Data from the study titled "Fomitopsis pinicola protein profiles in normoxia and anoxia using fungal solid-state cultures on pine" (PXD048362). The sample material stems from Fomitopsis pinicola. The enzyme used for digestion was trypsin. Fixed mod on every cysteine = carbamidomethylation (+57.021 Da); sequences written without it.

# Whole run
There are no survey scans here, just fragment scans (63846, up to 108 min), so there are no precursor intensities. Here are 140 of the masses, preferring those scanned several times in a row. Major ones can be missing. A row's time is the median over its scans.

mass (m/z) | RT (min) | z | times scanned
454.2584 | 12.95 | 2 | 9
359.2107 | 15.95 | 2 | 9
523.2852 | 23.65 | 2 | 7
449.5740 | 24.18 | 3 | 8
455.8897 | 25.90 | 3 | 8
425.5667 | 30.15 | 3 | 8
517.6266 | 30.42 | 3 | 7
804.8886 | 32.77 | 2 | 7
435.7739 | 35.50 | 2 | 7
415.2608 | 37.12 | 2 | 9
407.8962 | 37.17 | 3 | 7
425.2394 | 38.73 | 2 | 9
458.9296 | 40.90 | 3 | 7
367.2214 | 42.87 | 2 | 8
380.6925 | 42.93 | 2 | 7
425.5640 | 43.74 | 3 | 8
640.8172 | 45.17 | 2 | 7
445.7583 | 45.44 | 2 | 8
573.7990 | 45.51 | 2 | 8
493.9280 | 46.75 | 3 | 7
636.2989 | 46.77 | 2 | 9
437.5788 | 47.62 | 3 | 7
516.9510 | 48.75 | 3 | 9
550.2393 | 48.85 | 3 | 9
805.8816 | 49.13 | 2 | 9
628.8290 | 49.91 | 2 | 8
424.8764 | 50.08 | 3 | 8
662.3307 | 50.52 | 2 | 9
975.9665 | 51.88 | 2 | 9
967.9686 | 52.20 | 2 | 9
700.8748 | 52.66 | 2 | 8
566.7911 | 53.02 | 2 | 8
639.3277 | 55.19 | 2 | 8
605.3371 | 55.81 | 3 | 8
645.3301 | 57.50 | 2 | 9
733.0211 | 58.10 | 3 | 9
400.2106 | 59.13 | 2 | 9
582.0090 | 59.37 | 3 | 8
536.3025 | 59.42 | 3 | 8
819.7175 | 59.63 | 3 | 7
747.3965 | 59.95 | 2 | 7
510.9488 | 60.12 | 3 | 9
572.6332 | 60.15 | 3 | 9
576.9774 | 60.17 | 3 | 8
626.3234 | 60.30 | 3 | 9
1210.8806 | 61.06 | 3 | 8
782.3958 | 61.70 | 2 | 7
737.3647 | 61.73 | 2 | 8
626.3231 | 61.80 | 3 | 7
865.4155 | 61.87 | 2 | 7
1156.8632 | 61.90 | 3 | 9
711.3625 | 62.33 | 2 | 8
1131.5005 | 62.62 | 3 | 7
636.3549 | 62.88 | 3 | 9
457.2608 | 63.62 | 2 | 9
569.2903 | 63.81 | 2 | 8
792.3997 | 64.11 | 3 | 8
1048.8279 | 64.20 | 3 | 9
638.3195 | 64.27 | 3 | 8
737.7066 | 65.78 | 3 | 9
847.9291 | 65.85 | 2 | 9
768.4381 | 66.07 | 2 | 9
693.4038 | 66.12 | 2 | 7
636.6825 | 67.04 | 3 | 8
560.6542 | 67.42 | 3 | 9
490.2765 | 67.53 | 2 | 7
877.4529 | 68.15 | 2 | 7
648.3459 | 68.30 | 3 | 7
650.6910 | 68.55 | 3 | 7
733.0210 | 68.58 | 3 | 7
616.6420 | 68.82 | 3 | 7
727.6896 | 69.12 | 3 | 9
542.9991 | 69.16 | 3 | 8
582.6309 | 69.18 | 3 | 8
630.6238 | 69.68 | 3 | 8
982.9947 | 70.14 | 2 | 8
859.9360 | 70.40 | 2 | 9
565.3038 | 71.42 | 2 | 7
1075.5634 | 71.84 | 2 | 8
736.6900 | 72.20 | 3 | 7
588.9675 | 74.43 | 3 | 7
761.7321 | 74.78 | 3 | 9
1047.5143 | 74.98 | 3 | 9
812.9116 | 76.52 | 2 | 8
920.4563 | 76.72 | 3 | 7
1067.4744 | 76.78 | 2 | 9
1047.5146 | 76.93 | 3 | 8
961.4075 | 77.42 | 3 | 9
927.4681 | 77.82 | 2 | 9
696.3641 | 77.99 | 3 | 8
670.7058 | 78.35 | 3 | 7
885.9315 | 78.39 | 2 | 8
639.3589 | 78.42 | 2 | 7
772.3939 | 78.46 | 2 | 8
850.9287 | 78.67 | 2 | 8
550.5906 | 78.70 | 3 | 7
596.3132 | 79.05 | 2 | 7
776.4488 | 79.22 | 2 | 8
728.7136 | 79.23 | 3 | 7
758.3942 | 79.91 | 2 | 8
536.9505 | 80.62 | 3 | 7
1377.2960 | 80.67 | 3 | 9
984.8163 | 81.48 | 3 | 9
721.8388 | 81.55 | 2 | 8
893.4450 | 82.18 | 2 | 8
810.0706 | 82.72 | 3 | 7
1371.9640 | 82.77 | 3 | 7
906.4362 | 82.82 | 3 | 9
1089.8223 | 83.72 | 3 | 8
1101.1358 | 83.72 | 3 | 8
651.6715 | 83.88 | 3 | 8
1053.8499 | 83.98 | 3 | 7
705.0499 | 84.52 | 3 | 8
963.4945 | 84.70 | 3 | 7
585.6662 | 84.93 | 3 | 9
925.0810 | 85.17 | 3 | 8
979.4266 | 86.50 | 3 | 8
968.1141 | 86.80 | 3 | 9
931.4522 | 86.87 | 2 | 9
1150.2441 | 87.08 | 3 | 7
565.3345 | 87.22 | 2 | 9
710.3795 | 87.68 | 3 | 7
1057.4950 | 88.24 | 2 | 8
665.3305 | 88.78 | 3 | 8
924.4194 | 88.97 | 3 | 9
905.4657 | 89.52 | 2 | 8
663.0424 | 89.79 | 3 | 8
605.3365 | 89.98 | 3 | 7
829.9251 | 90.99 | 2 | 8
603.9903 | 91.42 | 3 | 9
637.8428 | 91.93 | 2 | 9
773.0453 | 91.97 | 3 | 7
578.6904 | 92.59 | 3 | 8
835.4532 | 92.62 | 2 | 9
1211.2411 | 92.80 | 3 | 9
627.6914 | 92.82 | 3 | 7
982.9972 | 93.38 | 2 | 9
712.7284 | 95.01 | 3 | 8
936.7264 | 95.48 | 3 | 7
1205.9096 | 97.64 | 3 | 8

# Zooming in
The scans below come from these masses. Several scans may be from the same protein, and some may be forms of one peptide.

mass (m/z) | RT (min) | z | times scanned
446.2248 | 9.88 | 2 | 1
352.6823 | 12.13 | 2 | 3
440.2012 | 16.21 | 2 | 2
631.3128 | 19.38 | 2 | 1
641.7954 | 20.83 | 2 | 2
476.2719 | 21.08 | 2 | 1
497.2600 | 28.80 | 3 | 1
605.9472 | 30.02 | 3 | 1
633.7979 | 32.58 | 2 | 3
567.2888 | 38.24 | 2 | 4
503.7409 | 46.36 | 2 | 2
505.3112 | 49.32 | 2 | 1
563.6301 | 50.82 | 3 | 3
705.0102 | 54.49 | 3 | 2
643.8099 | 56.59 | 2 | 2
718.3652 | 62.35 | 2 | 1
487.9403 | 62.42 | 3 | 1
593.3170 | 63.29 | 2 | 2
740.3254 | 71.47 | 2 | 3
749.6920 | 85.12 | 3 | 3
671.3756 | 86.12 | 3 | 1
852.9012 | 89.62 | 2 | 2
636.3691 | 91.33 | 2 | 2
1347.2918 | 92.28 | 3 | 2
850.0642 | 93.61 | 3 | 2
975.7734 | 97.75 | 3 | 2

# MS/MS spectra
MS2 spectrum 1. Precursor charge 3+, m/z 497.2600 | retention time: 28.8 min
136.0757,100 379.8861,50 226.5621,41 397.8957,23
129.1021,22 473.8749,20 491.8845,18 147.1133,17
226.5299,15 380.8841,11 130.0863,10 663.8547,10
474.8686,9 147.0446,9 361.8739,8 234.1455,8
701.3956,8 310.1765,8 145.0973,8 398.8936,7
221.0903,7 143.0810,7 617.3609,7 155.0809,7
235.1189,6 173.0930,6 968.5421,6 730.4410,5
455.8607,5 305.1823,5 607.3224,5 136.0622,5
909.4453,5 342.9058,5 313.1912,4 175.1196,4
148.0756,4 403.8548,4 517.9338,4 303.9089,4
Suggested sequence: YGATETHLAQIASK [almost certain]
Source protein: Thiolase-like protein (FOMPIDRAFT_1124121, S8E890, Fomitopsis schrenkii)
Peak annotations: 129.1021 y1-H2O, 130.0863 y1-NH3, 136.0757 immonium Y, 147.1133 y1, 221.0903 b2, 234.1455 y2, 305.1823 y3, 617.3609 y6, 663.8547 y13++, 730.4410 y7, 968.5421 y9

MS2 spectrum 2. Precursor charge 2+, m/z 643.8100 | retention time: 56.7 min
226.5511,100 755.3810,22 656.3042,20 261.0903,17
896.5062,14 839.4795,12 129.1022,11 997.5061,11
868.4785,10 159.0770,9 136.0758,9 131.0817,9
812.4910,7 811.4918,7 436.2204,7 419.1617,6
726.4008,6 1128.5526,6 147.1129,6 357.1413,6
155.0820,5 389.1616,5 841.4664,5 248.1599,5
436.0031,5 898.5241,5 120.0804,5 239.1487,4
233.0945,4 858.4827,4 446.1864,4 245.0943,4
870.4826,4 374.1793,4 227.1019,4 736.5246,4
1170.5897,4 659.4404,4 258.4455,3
Suggested sequence: SAMEIVGYGMTK [almost certain]
Source protein: Thiolase-like protein (FOMPIDRAFT_1124121, S8E890, Fomitopsis schrenkii)
Peak annotations: 129.1022 y1-H2O, 131.0817 a2, 136.0758 immonium Y, 147.1129 y1, 159.0770 b2, 248.1599 y2, 419.1617 b4, 436.2204 y4, 656.3042 y6, 755.3810 y7, 997.5061 y9, 1128.5526 y10
Probable second peptide in the scan: VRPELMLGPSDA (2+), giving 446.1864 y5, 726.4008 b6, 839.4795 b7, 896.5062 b8

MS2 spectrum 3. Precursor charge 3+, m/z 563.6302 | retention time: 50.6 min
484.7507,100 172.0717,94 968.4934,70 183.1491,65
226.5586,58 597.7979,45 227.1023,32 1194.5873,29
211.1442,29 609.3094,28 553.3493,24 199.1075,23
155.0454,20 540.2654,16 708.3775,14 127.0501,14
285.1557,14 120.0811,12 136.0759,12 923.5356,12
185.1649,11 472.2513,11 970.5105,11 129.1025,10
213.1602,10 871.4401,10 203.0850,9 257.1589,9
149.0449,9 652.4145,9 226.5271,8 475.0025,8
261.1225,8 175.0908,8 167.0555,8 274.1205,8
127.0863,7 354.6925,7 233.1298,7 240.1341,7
Suggested sequence: GNLPLPEPYVHEAPR [almost certain]
Source protein: 60S ribosomal protein L13 (FOMPIDRAFT_1028210, S8EI22, Fomitopsis schrenkii)
Peak annotations: 136.0759 immonium Y, 155.0454 b2-NH3, 172.0717 b2, 183.1491 int LP-CO, 199.1075 int PE-CO, 211.1442 int LP, 227.1023 int PE, 233.1298 int PY-CO, 257.1589 a3, 261.1225 int PY, 285.1557 b3, 354.6925 y6++, 472.2513 y4, 484.7507 y8++, 540.2654 y9-H2O++, 597.7979 y10++, 609.3094 y5, 708.3775 y6, 871.4401 y7, 968.4934 y8, 1194.5873 y10

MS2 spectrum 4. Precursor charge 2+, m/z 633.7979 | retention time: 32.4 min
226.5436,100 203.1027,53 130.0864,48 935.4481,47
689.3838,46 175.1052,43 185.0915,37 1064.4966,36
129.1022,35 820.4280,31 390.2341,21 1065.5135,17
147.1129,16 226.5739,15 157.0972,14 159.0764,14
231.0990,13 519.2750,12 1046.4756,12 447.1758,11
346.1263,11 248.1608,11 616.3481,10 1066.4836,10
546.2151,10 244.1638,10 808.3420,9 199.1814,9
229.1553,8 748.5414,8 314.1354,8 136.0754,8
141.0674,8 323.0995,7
Suggested sequence: TTEDMGLEAATK [almost certain]
Source protein: Thiolase-like protein (FOMPIDRAFT_1124121, S8E890, Fomitopsis schrenkii)
Peak annotations: 129.1022 y1-H2O, 130.0864 y1-NH3, 147.1129 y1, 175.1052 a2, 185.0915 b2-H2O, 203.1027 b2, 231.0990 int TE, 248.1608 y2, 314.1354 b3-H2O, 346.1263 int TED, 390.2341 y4, 447.1758 b4, 519.2750 y5, 689.3838 y7, 820.4280 y8, 935.4481 y9, 1046.4756 y10-H2O, 1064.4966 y10

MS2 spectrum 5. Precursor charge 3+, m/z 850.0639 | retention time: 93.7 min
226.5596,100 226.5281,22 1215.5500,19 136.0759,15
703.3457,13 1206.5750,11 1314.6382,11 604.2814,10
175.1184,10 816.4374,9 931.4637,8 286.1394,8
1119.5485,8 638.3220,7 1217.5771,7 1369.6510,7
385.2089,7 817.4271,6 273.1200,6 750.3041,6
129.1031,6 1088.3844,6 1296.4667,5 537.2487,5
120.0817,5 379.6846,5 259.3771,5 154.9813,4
Suggested sequence: AANSALFSAVSCYSSTDLVNWER [highly likely]
Source protein: CBM6 domain-containing protein (FOMPIDRAFT_49235, S8EK01, Fomitopsis schrenkii)
Peak annotations: 120.0817 immonium F, 136.0759 immonium Y, 175.1184 y1, 273.1200 int ANS, 604.2814 y4, 703.3457 y5, 816.4374 y6, 931.4637 y7, 1119.5485 y9, 1206.5750 y10, 1369.6510 y11

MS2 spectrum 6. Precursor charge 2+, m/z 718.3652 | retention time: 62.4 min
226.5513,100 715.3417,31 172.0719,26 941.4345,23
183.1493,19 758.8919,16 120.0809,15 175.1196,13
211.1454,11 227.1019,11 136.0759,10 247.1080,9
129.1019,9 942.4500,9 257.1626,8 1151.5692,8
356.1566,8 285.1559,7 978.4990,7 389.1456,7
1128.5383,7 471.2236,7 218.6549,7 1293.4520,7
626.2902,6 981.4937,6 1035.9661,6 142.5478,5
Relative to scan 3, the neutral mass is about 253.15 Da lighter. Shared peaks include that scan's b2 and b3. Moved by the same mass, divided by the ion's charge: that scan's y5 to 356.1566 (y3 here), y8 to 715.3417 (y6 here), y10 to 941.4345 (y8 here), y10++ to 471.2236 (y8++ here).
Suggested sequence: GNLPLPEPYVHEA [almost certain]
Source protein: 60S ribosomal protein L13 (FOMPIDRAFT_1028210, S8EI22, Fomitopsis schrenkii)
Peak annotations: 136.0759 immonium Y, 172.0719 b2, 257.1626 a3, 285.1559 b3, 356.1566 y3, 471.2236 y8++, 626.2902 int PYVHE, 715.3417 y6, 941.4345 y8, 1151.5692 y10

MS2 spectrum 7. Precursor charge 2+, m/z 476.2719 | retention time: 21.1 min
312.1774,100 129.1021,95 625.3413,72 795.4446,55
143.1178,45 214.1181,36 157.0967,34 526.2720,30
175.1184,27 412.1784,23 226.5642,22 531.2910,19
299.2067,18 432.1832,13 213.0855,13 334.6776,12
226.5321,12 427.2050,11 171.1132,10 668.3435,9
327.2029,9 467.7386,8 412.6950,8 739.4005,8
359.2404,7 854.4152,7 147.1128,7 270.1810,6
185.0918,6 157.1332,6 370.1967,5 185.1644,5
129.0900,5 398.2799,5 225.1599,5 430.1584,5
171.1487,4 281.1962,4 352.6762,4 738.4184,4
Suggested sequence: GVGIVVDHR [almost certain]
Source protein: 60S ribosomal protein L13 (FOMPIDRAFT_1028210, S8EI22, Fomitopsis schrenkii)
Peak annotations: 129.1021 a2, 143.1178 int GI-CO, 157.0967 b2, 171.1132 int GI, 175.1184 y1, 214.1181 b3, 270.1810 int VGI, 299.2067 a4, 312.1774 y2, 327.2029 b4, 427.2050 y3, 526.2720 y4, 625.3413 y5, 738.4184 y6, 795.4446 y7

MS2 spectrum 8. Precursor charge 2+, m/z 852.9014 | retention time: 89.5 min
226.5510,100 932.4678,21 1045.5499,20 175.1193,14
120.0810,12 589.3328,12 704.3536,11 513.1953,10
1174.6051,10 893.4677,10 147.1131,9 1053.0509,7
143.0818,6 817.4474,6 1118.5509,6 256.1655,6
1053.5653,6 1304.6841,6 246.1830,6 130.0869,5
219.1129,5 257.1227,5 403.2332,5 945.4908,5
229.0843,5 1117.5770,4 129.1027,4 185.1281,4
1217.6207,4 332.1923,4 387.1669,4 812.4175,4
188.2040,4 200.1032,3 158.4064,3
Suggested sequence: (ac)-ADSNTEIDLDSVIDR [almost certain]
Source protein: Serine/threonine-protein phosphatase (DAEQUDRAFT_763393, A0A165SFE8, Daedalea quercina)
Peak annotations: 175.1193 y1, 229.0843 b2, 403.2332 y3, 513.1953 b5-H2O, 589.3328 y5, 704.3536 y6, 817.4474 y7, 932.4678 y8, 1045.5499 y9, 1174.6051 y10

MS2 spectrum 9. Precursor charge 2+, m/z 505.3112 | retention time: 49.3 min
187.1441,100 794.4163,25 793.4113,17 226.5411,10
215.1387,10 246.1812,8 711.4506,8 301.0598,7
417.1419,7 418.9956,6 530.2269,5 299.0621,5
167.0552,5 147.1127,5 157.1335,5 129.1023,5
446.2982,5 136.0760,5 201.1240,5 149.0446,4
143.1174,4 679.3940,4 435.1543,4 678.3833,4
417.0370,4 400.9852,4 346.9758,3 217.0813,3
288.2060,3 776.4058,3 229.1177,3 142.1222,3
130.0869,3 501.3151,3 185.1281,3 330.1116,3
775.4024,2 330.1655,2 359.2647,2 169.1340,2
Suggested sequence: ALNPLLVNR [highly likely]
Source protein: N-terminal of MaoC-like dehydratase domain-containing protein (FOMPIDRAFT_1126226, S8E578, Fomitopsis schrenkii)
Peak annotations: 157.1335 a2, 185.1281 b2, 501.3151 y4, 711.4506 y6
Probable second peptide in the scan: TLDTMSLVK (2+), giving 147.1127 y1, 215.1387 b2, 246.1812 y2, 330.1655 b3, 359.2647 y3, 446.2982 y4, 678.3833 y6, 793.4113 y7

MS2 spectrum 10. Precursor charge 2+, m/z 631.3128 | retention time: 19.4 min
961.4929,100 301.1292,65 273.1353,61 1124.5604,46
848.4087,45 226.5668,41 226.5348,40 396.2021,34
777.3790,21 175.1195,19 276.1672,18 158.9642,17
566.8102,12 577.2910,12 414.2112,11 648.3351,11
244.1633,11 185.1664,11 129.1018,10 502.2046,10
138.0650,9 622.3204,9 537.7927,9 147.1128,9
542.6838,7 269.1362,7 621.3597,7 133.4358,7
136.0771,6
Suggested sequence: HYLAEAATETR [almost certain]
Source protein: Carnitine O-acetyltransferase, mitochondrial (FOMPIDRAFT_1025351, S8DZF3, Fomitopsis schrenkii)
Peak annotations: 136.0771 immonium Y, 175.1195 y1, 273.1353 a2, 276.1672 y2, 301.1292 b2, 396.2021 b3-H2O, 414.2112 b3, 577.2910 y5, 648.3351 y6, 777.3790 y7, 848.4087 y8, 961.4929 y9, 1124.5604 y10

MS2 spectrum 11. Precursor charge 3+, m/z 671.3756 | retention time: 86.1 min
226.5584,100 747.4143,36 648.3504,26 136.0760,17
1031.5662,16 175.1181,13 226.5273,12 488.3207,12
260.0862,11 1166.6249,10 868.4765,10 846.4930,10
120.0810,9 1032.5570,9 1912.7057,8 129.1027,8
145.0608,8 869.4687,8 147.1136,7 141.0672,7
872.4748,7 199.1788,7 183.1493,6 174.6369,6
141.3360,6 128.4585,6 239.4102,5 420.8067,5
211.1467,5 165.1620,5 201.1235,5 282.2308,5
Suggested sequence: YGLIHNIGIGGAVVCSLLR [highly likely]
Source protein: Thiolase-like protein (FOMPIDRAFT_1124121, S8E890, Fomitopsis schrenkii)
Peak annotations: 136.0760 immonium Y, 175.1181 y1, 488.3207 y4, 648.3504 y5, 747.4143 y6, 846.4930 y7, 868.4765 b8, 1031.5662 y10, 1166.6249 b12

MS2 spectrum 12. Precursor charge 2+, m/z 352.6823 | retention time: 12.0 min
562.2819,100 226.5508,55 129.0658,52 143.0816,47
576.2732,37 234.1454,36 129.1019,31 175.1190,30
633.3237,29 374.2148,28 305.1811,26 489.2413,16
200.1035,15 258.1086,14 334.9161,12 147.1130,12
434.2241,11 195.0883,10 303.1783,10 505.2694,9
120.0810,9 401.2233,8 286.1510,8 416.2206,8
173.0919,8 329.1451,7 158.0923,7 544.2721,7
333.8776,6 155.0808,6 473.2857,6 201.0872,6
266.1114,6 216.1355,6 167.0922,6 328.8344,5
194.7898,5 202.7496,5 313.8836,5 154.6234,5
Suggested sequence: AAGAEASK [almost certain]
Source protein: Carnitine O-acetyltransferase, mitochondrial (FOMPIDRAFT_1025351, S8DZF3, Fomitopsis schrenkii)
Peak annotations: 129.0658 int AG, 129.1019 y1-H2O, 143.0816 b2, 147.1130 y1, 173.0919 int AE-CO, 200.1035 b3, 201.0872 int AE, 216.1355 y2-H2O, 234.1454 y2, 258.1086 int GAE, 305.1811 y3, 329.1451 int AGAE, 416.2206 y4-H2O, 434.2241 y4, 505.2694 y5, 544.2721 y6-H2O, 562.2819 y6, 633.3237 y7

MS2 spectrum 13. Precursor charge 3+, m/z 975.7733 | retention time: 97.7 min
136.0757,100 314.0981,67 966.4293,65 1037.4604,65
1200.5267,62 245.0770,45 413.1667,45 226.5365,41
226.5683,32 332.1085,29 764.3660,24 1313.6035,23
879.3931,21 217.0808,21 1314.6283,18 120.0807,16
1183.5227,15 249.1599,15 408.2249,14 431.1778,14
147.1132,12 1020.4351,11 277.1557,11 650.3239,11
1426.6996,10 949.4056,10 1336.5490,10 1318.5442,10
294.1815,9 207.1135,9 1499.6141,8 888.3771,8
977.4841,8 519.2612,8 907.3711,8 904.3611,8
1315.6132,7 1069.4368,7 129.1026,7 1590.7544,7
Suggested sequence: DESVFLDDDQTAYLLYASDNNQNFK [almost certain]
Source protein: CBM6 domain-containing protein (FOMPIDRAFT_49235, S8EK01, Fomitopsis schrenkii)
Peak annotations: 120.0807 immonium F, 129.1026 y1-H2O, 136.0757 immonium Y, 147.1132 y1, 217.0808 a2, 245.0770 b2, 277.1557 y2-NH3, 294.1815 y2, 314.0981 b3-H2O, 332.1085 b3, 408.2249 y3, 413.1667 b4-H2O, 431.1778 b4, 519.2612 y4-NH3, 650.3239 y5, 764.3660 y6, 879.3931 y7, 949.4056 y8-NH3, 966.4293 y8, 1020.4351 y9-NH3, 1037.4604 y9, 1200.5267 y10, 1313.6035 y11, 1318.5442 b12-H2O, 1336.5490 b12, 1426.6996 y12, 1499.6141 b13

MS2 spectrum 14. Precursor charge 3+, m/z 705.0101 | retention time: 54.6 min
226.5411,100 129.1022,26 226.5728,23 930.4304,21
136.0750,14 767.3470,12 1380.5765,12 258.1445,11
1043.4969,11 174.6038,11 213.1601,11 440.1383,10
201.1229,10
Suggested sequence: MLKEGEPTPSIYADEAFSK [about even]
Source protein: Carnitine O-acetyltransferase, mitochondrial (FOMPIDRAFT_1025351, S8DZF3, Fomitopsis schrenkii), if the peptide is right
Peak annotations: 129.1022 y1-H2O, 136.0750 immonium Y, 767.3470 y7, 930.4304 y8, 1043.4969 y9

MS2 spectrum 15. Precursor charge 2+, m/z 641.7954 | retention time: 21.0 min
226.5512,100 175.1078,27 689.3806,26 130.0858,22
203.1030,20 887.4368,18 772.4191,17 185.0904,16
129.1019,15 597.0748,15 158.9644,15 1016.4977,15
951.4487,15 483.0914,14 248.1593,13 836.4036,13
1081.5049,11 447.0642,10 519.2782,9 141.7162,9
Against scan 4, the neutral mass is about 15.99 Da heavier. The peaks in common include scan 4's b2, y2, y5 and y7. Shifted by that mass: that scan's y8 to 836.4036, y9 to 951.4487.
Suggested sequence: TTEDM(ox)GLEAATK [almost certain]
Source protein: Thiolase-like protein (FOMPIDRAFT_1124121, S8E890, Fomitopsis schrenkii)
Peak annotations: 129.1019 y1-H2O, 130.0858 y1-NH3, 175.1078 a2, 185.0904 b2-H2O, 203.1030 b2, 248.1593 y2, 519.2782 y5, 689.3806 y7, 772.4191 y8-CH4SO, 836.4036 y8, 951.4487 y9

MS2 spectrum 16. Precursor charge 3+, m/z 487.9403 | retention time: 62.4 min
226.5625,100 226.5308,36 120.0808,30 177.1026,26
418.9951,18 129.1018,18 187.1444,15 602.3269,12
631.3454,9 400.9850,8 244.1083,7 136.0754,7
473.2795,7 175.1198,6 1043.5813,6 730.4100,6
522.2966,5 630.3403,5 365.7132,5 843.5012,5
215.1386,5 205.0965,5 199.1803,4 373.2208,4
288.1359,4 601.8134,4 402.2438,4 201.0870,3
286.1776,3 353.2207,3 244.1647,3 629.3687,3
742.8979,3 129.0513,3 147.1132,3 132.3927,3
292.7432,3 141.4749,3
Suggested sequence: GFTLAELKEAGIGR [almost certain]
Source protein: 60S ribosomal protein L13 (FOMPIDRAFT_1028210, S8EI22, Fomitopsis schrenkii)
Peak annotations: 120.0808 immonium F, 175.1198 y1, 177.1026 a2, 205.0965 b2, 286.1776 int TLA, 288.1359 b3-H2O, 365.7132 y7++, 402.2438 y4, 473.2795 y5, 522.2966 y10++, 602.3269 y6, 629.3687 y12++, 730.4100 y7, 843.5012 y8, 1043.5813 y10

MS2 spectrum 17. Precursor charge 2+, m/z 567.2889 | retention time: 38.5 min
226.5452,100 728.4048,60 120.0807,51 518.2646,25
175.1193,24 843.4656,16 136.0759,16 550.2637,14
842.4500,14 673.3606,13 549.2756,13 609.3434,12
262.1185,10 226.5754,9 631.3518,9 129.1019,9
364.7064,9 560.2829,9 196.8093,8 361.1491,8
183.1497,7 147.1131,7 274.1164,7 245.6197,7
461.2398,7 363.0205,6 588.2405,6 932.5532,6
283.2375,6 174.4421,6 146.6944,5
Suggested sequence: GSFNPLGAQSR [almost certain]
Source protein: CBM6 domain-containing protein (FOMPIDRAFT_49235, S8EK01, Fomitopsis schrenkii)
Peak annotations: 120.0807 immonium F, 175.1193 y1, 262.1185 int FN, 274.1164 b3-H2O, 364.7064 y7++, 461.2398 y4, 518.2646 y5, 631.3518 y6, 728.4048 y7, 842.4500 y8

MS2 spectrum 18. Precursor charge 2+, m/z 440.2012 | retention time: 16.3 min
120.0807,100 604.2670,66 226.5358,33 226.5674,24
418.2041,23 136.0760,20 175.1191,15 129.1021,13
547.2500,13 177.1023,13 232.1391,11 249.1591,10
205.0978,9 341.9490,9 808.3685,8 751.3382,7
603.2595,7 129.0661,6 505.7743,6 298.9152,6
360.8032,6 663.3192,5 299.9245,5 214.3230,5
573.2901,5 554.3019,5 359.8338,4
Suggested sequence: AGFGEGEGR [almost certain]
Source protein: Thiolase-like protein (FOMPIDRAFT_1124121, S8E890, Fomitopsis schrenkii)
Peak annotations: 120.0807 immonium F, 129.0661 b2, 175.1191 y1, 177.1023 int GF-CO, 205.0978 int GF, 232.1391 y2, 418.2041 y4, 547.2500 y5, 604.2670 y6, 751.3382 y7, 808.3685 y8

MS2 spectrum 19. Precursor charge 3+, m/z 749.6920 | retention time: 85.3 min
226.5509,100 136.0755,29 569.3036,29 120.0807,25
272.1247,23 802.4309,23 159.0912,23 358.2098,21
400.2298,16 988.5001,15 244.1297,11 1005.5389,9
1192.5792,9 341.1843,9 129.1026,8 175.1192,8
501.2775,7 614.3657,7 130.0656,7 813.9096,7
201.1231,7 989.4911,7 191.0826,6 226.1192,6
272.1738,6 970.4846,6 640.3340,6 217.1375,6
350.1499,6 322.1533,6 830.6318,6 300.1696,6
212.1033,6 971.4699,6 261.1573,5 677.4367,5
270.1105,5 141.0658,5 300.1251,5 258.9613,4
Suggested sequence: DGVYWLFASHTSGWAPNPNK [highly likely]
Source protein: CBM6 domain-containing protein (FOMPIDRAFT_49235, S8EK01, Fomitopsis schrenkii)
Peak annotations: 120.0807 immonium F, 129.1026 y1-H2O, 136.0755 immonium Y, 159.0912 immonium W, 244.1297 a3, 261.1573 y2, 272.1247 b3, 341.1843 y3-NH3, 358.2098 y3, 569.3036 y5, 640.3340 y6, 813.9096 y15++, 970.4846 y9

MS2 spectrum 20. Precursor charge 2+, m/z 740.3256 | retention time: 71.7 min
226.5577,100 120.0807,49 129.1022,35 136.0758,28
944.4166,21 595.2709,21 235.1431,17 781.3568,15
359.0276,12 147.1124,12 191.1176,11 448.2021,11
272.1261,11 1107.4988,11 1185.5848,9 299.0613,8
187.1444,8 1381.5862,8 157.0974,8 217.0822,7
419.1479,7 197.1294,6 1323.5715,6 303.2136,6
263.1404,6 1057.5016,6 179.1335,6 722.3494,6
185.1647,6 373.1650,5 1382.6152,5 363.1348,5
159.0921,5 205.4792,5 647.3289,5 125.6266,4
Suggested sequence: VGDTYYWFGEDK [almost certain]
Source protein: CBM6 domain-containing protein (FOMPIDRAFT_49235, S8EK01, Fomitopsis schrenkii)
Peak annotations: 120.0807 immonium F, 129.1022 a2, 136.0758 immonium Y, 147.1124 y1, 157.0974 b2, 159.0921 immonium W, 217.0822 int DT, 272.1261 b3, 373.1650 b4, 448.2021 y4, 595.2709 y5, 781.3568 y6, 944.4166 y7, 1107.4988 y8, 1323.5715 y10

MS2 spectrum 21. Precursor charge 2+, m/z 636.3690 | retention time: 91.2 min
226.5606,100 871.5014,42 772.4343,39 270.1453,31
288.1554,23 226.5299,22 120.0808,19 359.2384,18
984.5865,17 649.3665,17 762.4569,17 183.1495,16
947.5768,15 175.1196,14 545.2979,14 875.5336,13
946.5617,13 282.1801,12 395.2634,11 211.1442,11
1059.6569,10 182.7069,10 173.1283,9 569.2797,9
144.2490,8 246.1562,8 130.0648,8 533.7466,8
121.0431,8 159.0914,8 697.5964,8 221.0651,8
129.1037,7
Suggested sequence: SSLLVNLADALR [almost certain]
Source protein: DUF1688-domain-containing protein (FOMPIDRAFT_1121350, S8FHM0, Fomitopsis schrenkii)
Peak annotations: 175.1196 y1, 270.1453 b3-H2O, 288.1554 b3, 359.2384 y3, 545.2979 y5, 772.4343 y7, 871.5014 y8, 984.5865 y9
Probable second peptide in the scan: IPLALILTPYR (2+), giving 211.1442 b2, 395.2634 b4, 649.3665 y5, 762.4569 y6, 875.5336 y7, 1059.6569 y9

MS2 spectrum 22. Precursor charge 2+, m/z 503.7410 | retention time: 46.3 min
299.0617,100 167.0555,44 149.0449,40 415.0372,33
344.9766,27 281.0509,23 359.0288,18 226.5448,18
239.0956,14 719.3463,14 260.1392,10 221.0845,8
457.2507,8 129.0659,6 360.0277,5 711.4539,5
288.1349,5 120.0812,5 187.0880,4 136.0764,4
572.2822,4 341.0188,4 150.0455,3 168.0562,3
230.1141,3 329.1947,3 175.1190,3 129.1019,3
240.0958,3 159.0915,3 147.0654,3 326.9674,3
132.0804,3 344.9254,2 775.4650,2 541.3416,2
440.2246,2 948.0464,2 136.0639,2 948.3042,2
Suggested sequence: TWFDQPGR [highly likely]
Source protein: 60S ribosomal protein L13 (FOMPIDRAFT_1028210, S8EI22, Fomitopsis schrenkii)
Peak annotations: 120.0812 immonium F, 159.0915 immonium W, 175.1190 y1, 260.1392 a2, 288.1349 b2, 329.1947 y3, 440.2246 y4-NH3, 457.2507 y4, 572.2822 y5, 719.3463 y6

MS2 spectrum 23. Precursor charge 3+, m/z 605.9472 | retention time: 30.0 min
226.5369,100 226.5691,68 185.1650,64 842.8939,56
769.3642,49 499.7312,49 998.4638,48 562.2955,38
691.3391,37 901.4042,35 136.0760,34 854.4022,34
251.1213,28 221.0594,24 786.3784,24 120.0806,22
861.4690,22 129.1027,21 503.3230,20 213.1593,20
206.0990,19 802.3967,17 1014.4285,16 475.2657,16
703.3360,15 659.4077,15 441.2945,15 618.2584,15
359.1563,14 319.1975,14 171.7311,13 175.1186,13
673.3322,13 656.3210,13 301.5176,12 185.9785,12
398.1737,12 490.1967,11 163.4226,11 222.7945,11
Suggested sequence: MFNRPGVCYESAQTR [almost certain]
Source protein: Carnitine O-acetyltransferase, mitochondrial (FOMPIDRAFT_1025351, S8DZF3, Fomitopsis schrenkii)
Peak annotations: 120.0806 immonium F, 136.0760 immonium Y, 175.1186 y1, 251.1213 a2, 475.2657 y4, 562.2955 y5, 673.3322 y6-H2O, 691.3391 y6, 703.3360 b6, 769.3642 y13++, 802.3967 b7, 842.8939 y14++, 854.4022 y7, 1014.4285 y8

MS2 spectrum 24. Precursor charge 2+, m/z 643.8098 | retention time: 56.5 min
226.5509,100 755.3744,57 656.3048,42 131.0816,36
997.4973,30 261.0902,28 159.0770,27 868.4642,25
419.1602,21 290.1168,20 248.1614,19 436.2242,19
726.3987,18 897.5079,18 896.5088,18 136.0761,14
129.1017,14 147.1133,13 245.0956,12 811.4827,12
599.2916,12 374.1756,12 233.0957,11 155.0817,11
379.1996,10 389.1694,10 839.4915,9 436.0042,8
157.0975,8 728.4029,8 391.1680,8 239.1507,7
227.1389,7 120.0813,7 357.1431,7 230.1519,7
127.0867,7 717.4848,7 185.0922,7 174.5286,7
Same precursor as scan 2 and at about the same time. Recurring here: that scan's b2, b4, y1, y2, y4, y6, y7 and y9.
Suggested sequence: SAMEIVGYGMTK [almost certain]
Source protein: Thiolase-like protein (FOMPIDRAFT_1124121, S8E890, Fomitopsis schrenkii)
Peak annotations: 129.1017 y1-H2O, 131.0816 a2, 136.0761 immonium Y, 147.1133 y1, 157.0975 int VG, 159.0770 b2, 230.1519 y2-H2O, 233.0957 int MT, 248.1614 y2, 261.0902 int ME, 290.1168 b3, 374.1756 int MEI, 379.1996 y3, 391.1680 a4, 419.1602 b4, 436.2242 y4, 599.2916 y5, 656.3048 y6, 755.3744 y7, 868.4642 y8, 997.4973 y9

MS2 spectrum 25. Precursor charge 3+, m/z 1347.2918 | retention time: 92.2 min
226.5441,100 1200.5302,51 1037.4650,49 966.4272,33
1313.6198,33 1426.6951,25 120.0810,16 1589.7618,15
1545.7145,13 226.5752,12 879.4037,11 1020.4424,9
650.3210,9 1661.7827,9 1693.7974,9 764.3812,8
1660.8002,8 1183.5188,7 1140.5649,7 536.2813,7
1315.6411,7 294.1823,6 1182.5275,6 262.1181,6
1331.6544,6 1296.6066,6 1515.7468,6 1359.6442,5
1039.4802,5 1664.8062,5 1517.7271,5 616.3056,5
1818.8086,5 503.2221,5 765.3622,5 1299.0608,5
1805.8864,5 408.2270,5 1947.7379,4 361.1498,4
Relative to scan 13, this peptide measures about 1114.56 Da heavier. The peaks in common include that scan's y5, y6, y7, y8, y9, y10, y11 and y12. Shifted by that mass: that scan's b2 to 1359.6442 (b13 here), b4 to 1545.7145 (b15 here).
Suggested sequence: GSFNPLGAQSRDESVFLDDDQTAYLLYASDNNQNFK [almost certain]
Source protein: CBM6 domain-containing protein (FOMPIDRAFT_49235, S8EK01, Fomitopsis schrenkii)
Peak annotations: 120.0810 immonium F, 262.1181 int FN, 294.1823 y2, 408.2270 y3, 503.2221 b5, 536.2813 y4, 616.3056 b6, 650.3210 y5, 764.3812 y6, 879.4037 y7, 966.4272 y8, 1020.4424 y9-NH3, 1037.4650 y9, 1182.5275 y10-H2O, 1183.5188 y10-NH3, 1200.5302 y10, 1296.6066 y11-NH3, 1299.0608 b24-NH3++, 1313.6198 y11, 1359.6442 b13, 1426.6951 y12, 1517.7271 a15, 1545.7145 b15, 1589.7618 y13, 1660.8002 y14, 1805.8864 b17

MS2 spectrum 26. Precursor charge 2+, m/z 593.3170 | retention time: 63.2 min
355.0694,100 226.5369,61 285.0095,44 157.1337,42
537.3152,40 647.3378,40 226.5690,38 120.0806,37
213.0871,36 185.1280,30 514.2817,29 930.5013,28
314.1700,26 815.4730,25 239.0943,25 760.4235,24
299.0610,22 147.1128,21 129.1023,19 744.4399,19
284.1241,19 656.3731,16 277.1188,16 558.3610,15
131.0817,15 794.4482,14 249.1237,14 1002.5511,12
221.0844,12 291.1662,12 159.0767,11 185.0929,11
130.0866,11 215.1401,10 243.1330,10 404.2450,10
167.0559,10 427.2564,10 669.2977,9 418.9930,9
Suggested sequence: ASPDAWAQLVK [almost certain]
Source protein: Carnitine O-acetyltransferase, mitochondrial (FOMPIDRAFT_1025351, S8DZF3, Fomitopsis schrenkii)
Peak annotations: 129.1023 y1-H2O, 130.0866 y1-NH3, 131.0817 a2, 147.1128 y1, 159.0767 b2, 514.2817 y9++, 558.3610 y5, 744.4399 y6, 815.4730 y7, 930.5013 y8
Probable second peptide in the scan: AIEILGGELGSK (2+), giving 185.1280 b2, 291.1662 y3, 314.1700 b3, 427.2564 b4, 647.3378 y7, 760.4235 y8, 1002.5511 y10

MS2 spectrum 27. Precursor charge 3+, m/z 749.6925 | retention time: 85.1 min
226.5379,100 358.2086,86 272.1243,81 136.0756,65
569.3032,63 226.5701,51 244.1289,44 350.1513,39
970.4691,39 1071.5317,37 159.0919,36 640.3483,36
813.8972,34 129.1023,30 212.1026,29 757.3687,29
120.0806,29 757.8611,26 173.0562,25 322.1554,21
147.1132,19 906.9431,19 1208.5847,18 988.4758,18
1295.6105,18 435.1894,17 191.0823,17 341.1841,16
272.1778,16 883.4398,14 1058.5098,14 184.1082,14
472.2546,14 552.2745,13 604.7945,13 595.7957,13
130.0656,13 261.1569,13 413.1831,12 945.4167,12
The same precursor as scan 19 and at about the same time. Shared peaks include that scan's b3, y2, y3, y5, y6, y9 and y15++.
Suggested sequence: DGVYWLFASHTSGWAPNPNK [almost certain]
Source protein: CBM6 domain-containing protein (FOMPIDRAFT_49235, S8EK01, Fomitopsis schrenkii)
Peak annotations: 120.0806 immonium F, 129.1023 y1-H2O, 136.0756 immonium Y, 147.1132 y1, 159.0919 immonium W, 173.0562 b2, 184.1082 int PN-CO, 212.1026 int PN, 244.1289 a3, 261.1569 y2, 272.1243 b3, 322.1554 int YW-CO, 341.1841 y3-NH3, 350.1513 int YW, 358.2086 y3, 435.1894 b4, 472.2546 y4, 552.2745 y5-NH3, 569.3032 y5, 595.7957 y11-H2O++, 604.7945 y11++, 640.3483 y6, 757.3687 y14++, 813.8972 y15++, 883.4398 y8, 906.9431 y16++, 945.4167 b17++, 970.4691 y9, 988.4758 y17++, 1071.5317 y10, 1208.5847 y11, 1295.6105 y12

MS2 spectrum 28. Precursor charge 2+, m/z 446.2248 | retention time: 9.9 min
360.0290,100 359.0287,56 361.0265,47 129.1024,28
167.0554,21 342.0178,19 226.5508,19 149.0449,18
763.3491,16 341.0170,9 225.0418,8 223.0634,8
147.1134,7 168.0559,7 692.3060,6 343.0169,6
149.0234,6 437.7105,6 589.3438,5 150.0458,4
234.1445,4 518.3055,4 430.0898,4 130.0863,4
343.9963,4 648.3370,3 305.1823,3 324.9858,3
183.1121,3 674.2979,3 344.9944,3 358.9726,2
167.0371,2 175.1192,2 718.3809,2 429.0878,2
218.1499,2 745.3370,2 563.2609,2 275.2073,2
Suggested sequence: KAEEEASK [highly likely]
Source protein: 60S ribosomal protein L13 (FOMPIDRAFT_1028210, S8EI22, Fomitopsis schrenkii)
Peak annotations: 129.1024 y1-H2O, 130.0863 y1-NH3, 147.1134 y1, 183.1121 b2-NH3, 234.1445 y2, 305.1823 y3, 437.7105 precursor-NH3++, 563.2609 y5, 674.2979 y6-H2O, 692.3060 y6, 745.3370 b7, 763.3491 y7

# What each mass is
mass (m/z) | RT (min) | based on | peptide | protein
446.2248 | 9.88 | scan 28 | KAEEEASK | 60S ribosomal protein L13 (S8EI22)
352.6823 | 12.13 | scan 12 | AAGAEASK | Carnitine O-acetyltransferase, mitochondrial (S8DZF3)
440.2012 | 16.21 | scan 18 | AGFGEGEGR | Thiolase-like protein (S8E890)
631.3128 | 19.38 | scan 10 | HYLAEAATETR | Carnitine O-acetyltransferase, mitochondrial (S8DZF3)
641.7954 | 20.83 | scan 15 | TTEDM(ox)GLEAATK | Thiolase-like protein (S8E890)
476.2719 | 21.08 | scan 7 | GVGIVVDHR | 60S ribosomal protein L13 (S8EI22)
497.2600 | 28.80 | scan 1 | YGATETHLAQIASK | Thiolase-like protein (S8E890)
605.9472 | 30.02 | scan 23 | MFNRPGVCYESAQTR | Carnitine O-acetyltransferase, mitochondrial (S8DZF3)
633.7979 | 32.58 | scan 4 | TTEDMGLEAATK | Thiolase-like protein (S8E890)
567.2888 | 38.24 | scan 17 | GSFNPLGAQSR | CBM6 domain-containing protein (S8EK01)
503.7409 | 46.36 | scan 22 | TWFDQPGR | 60S ribosomal protein L13 (S8EI22)
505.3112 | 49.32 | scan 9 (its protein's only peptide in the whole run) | ALNPLLVNR | N-terminal of MaoC-like dehydratase domain-containing protein (S8E578) (rests on one peptide)
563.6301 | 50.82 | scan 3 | GNLPLPEPYVHEAPR | 60S ribosomal protein L13 (S8EI22)
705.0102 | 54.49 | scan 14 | MLKEGEPTPSIYADEAFSK (uncertain) | Carnitine O-acetyltransferase, mitochondrial (S8DZF3), if the peptide is right
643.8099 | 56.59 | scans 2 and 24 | SAMEIVGYGMTK | Thiolase-like protein (S8E890)
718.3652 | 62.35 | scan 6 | GNLPLPEPYVHEA | 60S ribosomal protein L13 (S8EI22)
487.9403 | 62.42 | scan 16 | GFTLAELKEAGIGR | 60S ribosomal protein L13 (S8EI22)
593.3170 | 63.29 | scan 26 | ASPDAWAQLVK | Carnitine O-acetyltransferase, mitochondrial (S8DZF3)
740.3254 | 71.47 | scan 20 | VGDTYYWFGEDK | CBM6 domain-containing protein (S8EK01)
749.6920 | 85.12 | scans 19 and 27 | DGVYWLFASHTSGWAPNPNK | CBM6 domain-containing protein (S8EK01)
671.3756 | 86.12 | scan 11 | YGLIHNIGIGGAVVCSLLR | Thiolase-like protein (S8E890)
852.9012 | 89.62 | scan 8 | (ac)-ADSNTEIDLDSVIDR | Serine/threonine-protein phosphatase (A0A165SFE8)
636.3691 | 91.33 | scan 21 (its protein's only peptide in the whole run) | SSLLVNLADALR | DUF1688-domain-containing protein (S8FHM0) (rests on one peptide)
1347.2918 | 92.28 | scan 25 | GSFNPLGAQSRDESVFLDDDQTAYLLYASDNNQNFK | CBM6 domain-containing protein (S8EK01)
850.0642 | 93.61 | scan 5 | AANSALFSAVSCYSSTDLVNWER | CBM6 domain-containing protein (S8EK01)
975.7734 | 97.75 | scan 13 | DESVFLDDDQTAYLLYASDNNQNFK | CBM6 domain-containing protein (S8EK01)

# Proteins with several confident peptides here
- Scans 1, 2, 4, 11, 15, 18 and 24: 5 peptides of Thiolase-like protein (FOMPIDRAFT_1124121, S8E890, Fomitopsis schrenkii). These scans cover residues 26-37, 170-183, 267-278, 288-296 and 394-412 of its 462 residues.
- Scans 3, 6, 7, 16, 22 and 28: 6 peptides of 60S ribosomal protein L13 (FOMPIDRAFT_1028210, S8EI22, Fomitopsis schrenkii). These scans cover residues 24-31, 74-87, 92-100, 150-164 and 199-206 of its 208 residues.
- Scans 5, 13, 17, 19, 20, 25 and 27: 6 peptides of CBM6 domain-containing protein (FOMPIDRAFT_49235, S8EK01, Fomitopsis schrenkii). These scans cover residues 46-80, 145-180 and 212-231 of its 447 residues.
- Scans 10, 12, 23 and 26: 4 peptides of Carnitine O-acetyltransferase, mitochondrial (FOMPIDRAFT_1025351, S8DZF3, Fomitopsis schrenkii). These scans cover residues 419-429, 436-450, 592-602 and 608-615 of its 623 residues. Scan 14 may belong here too.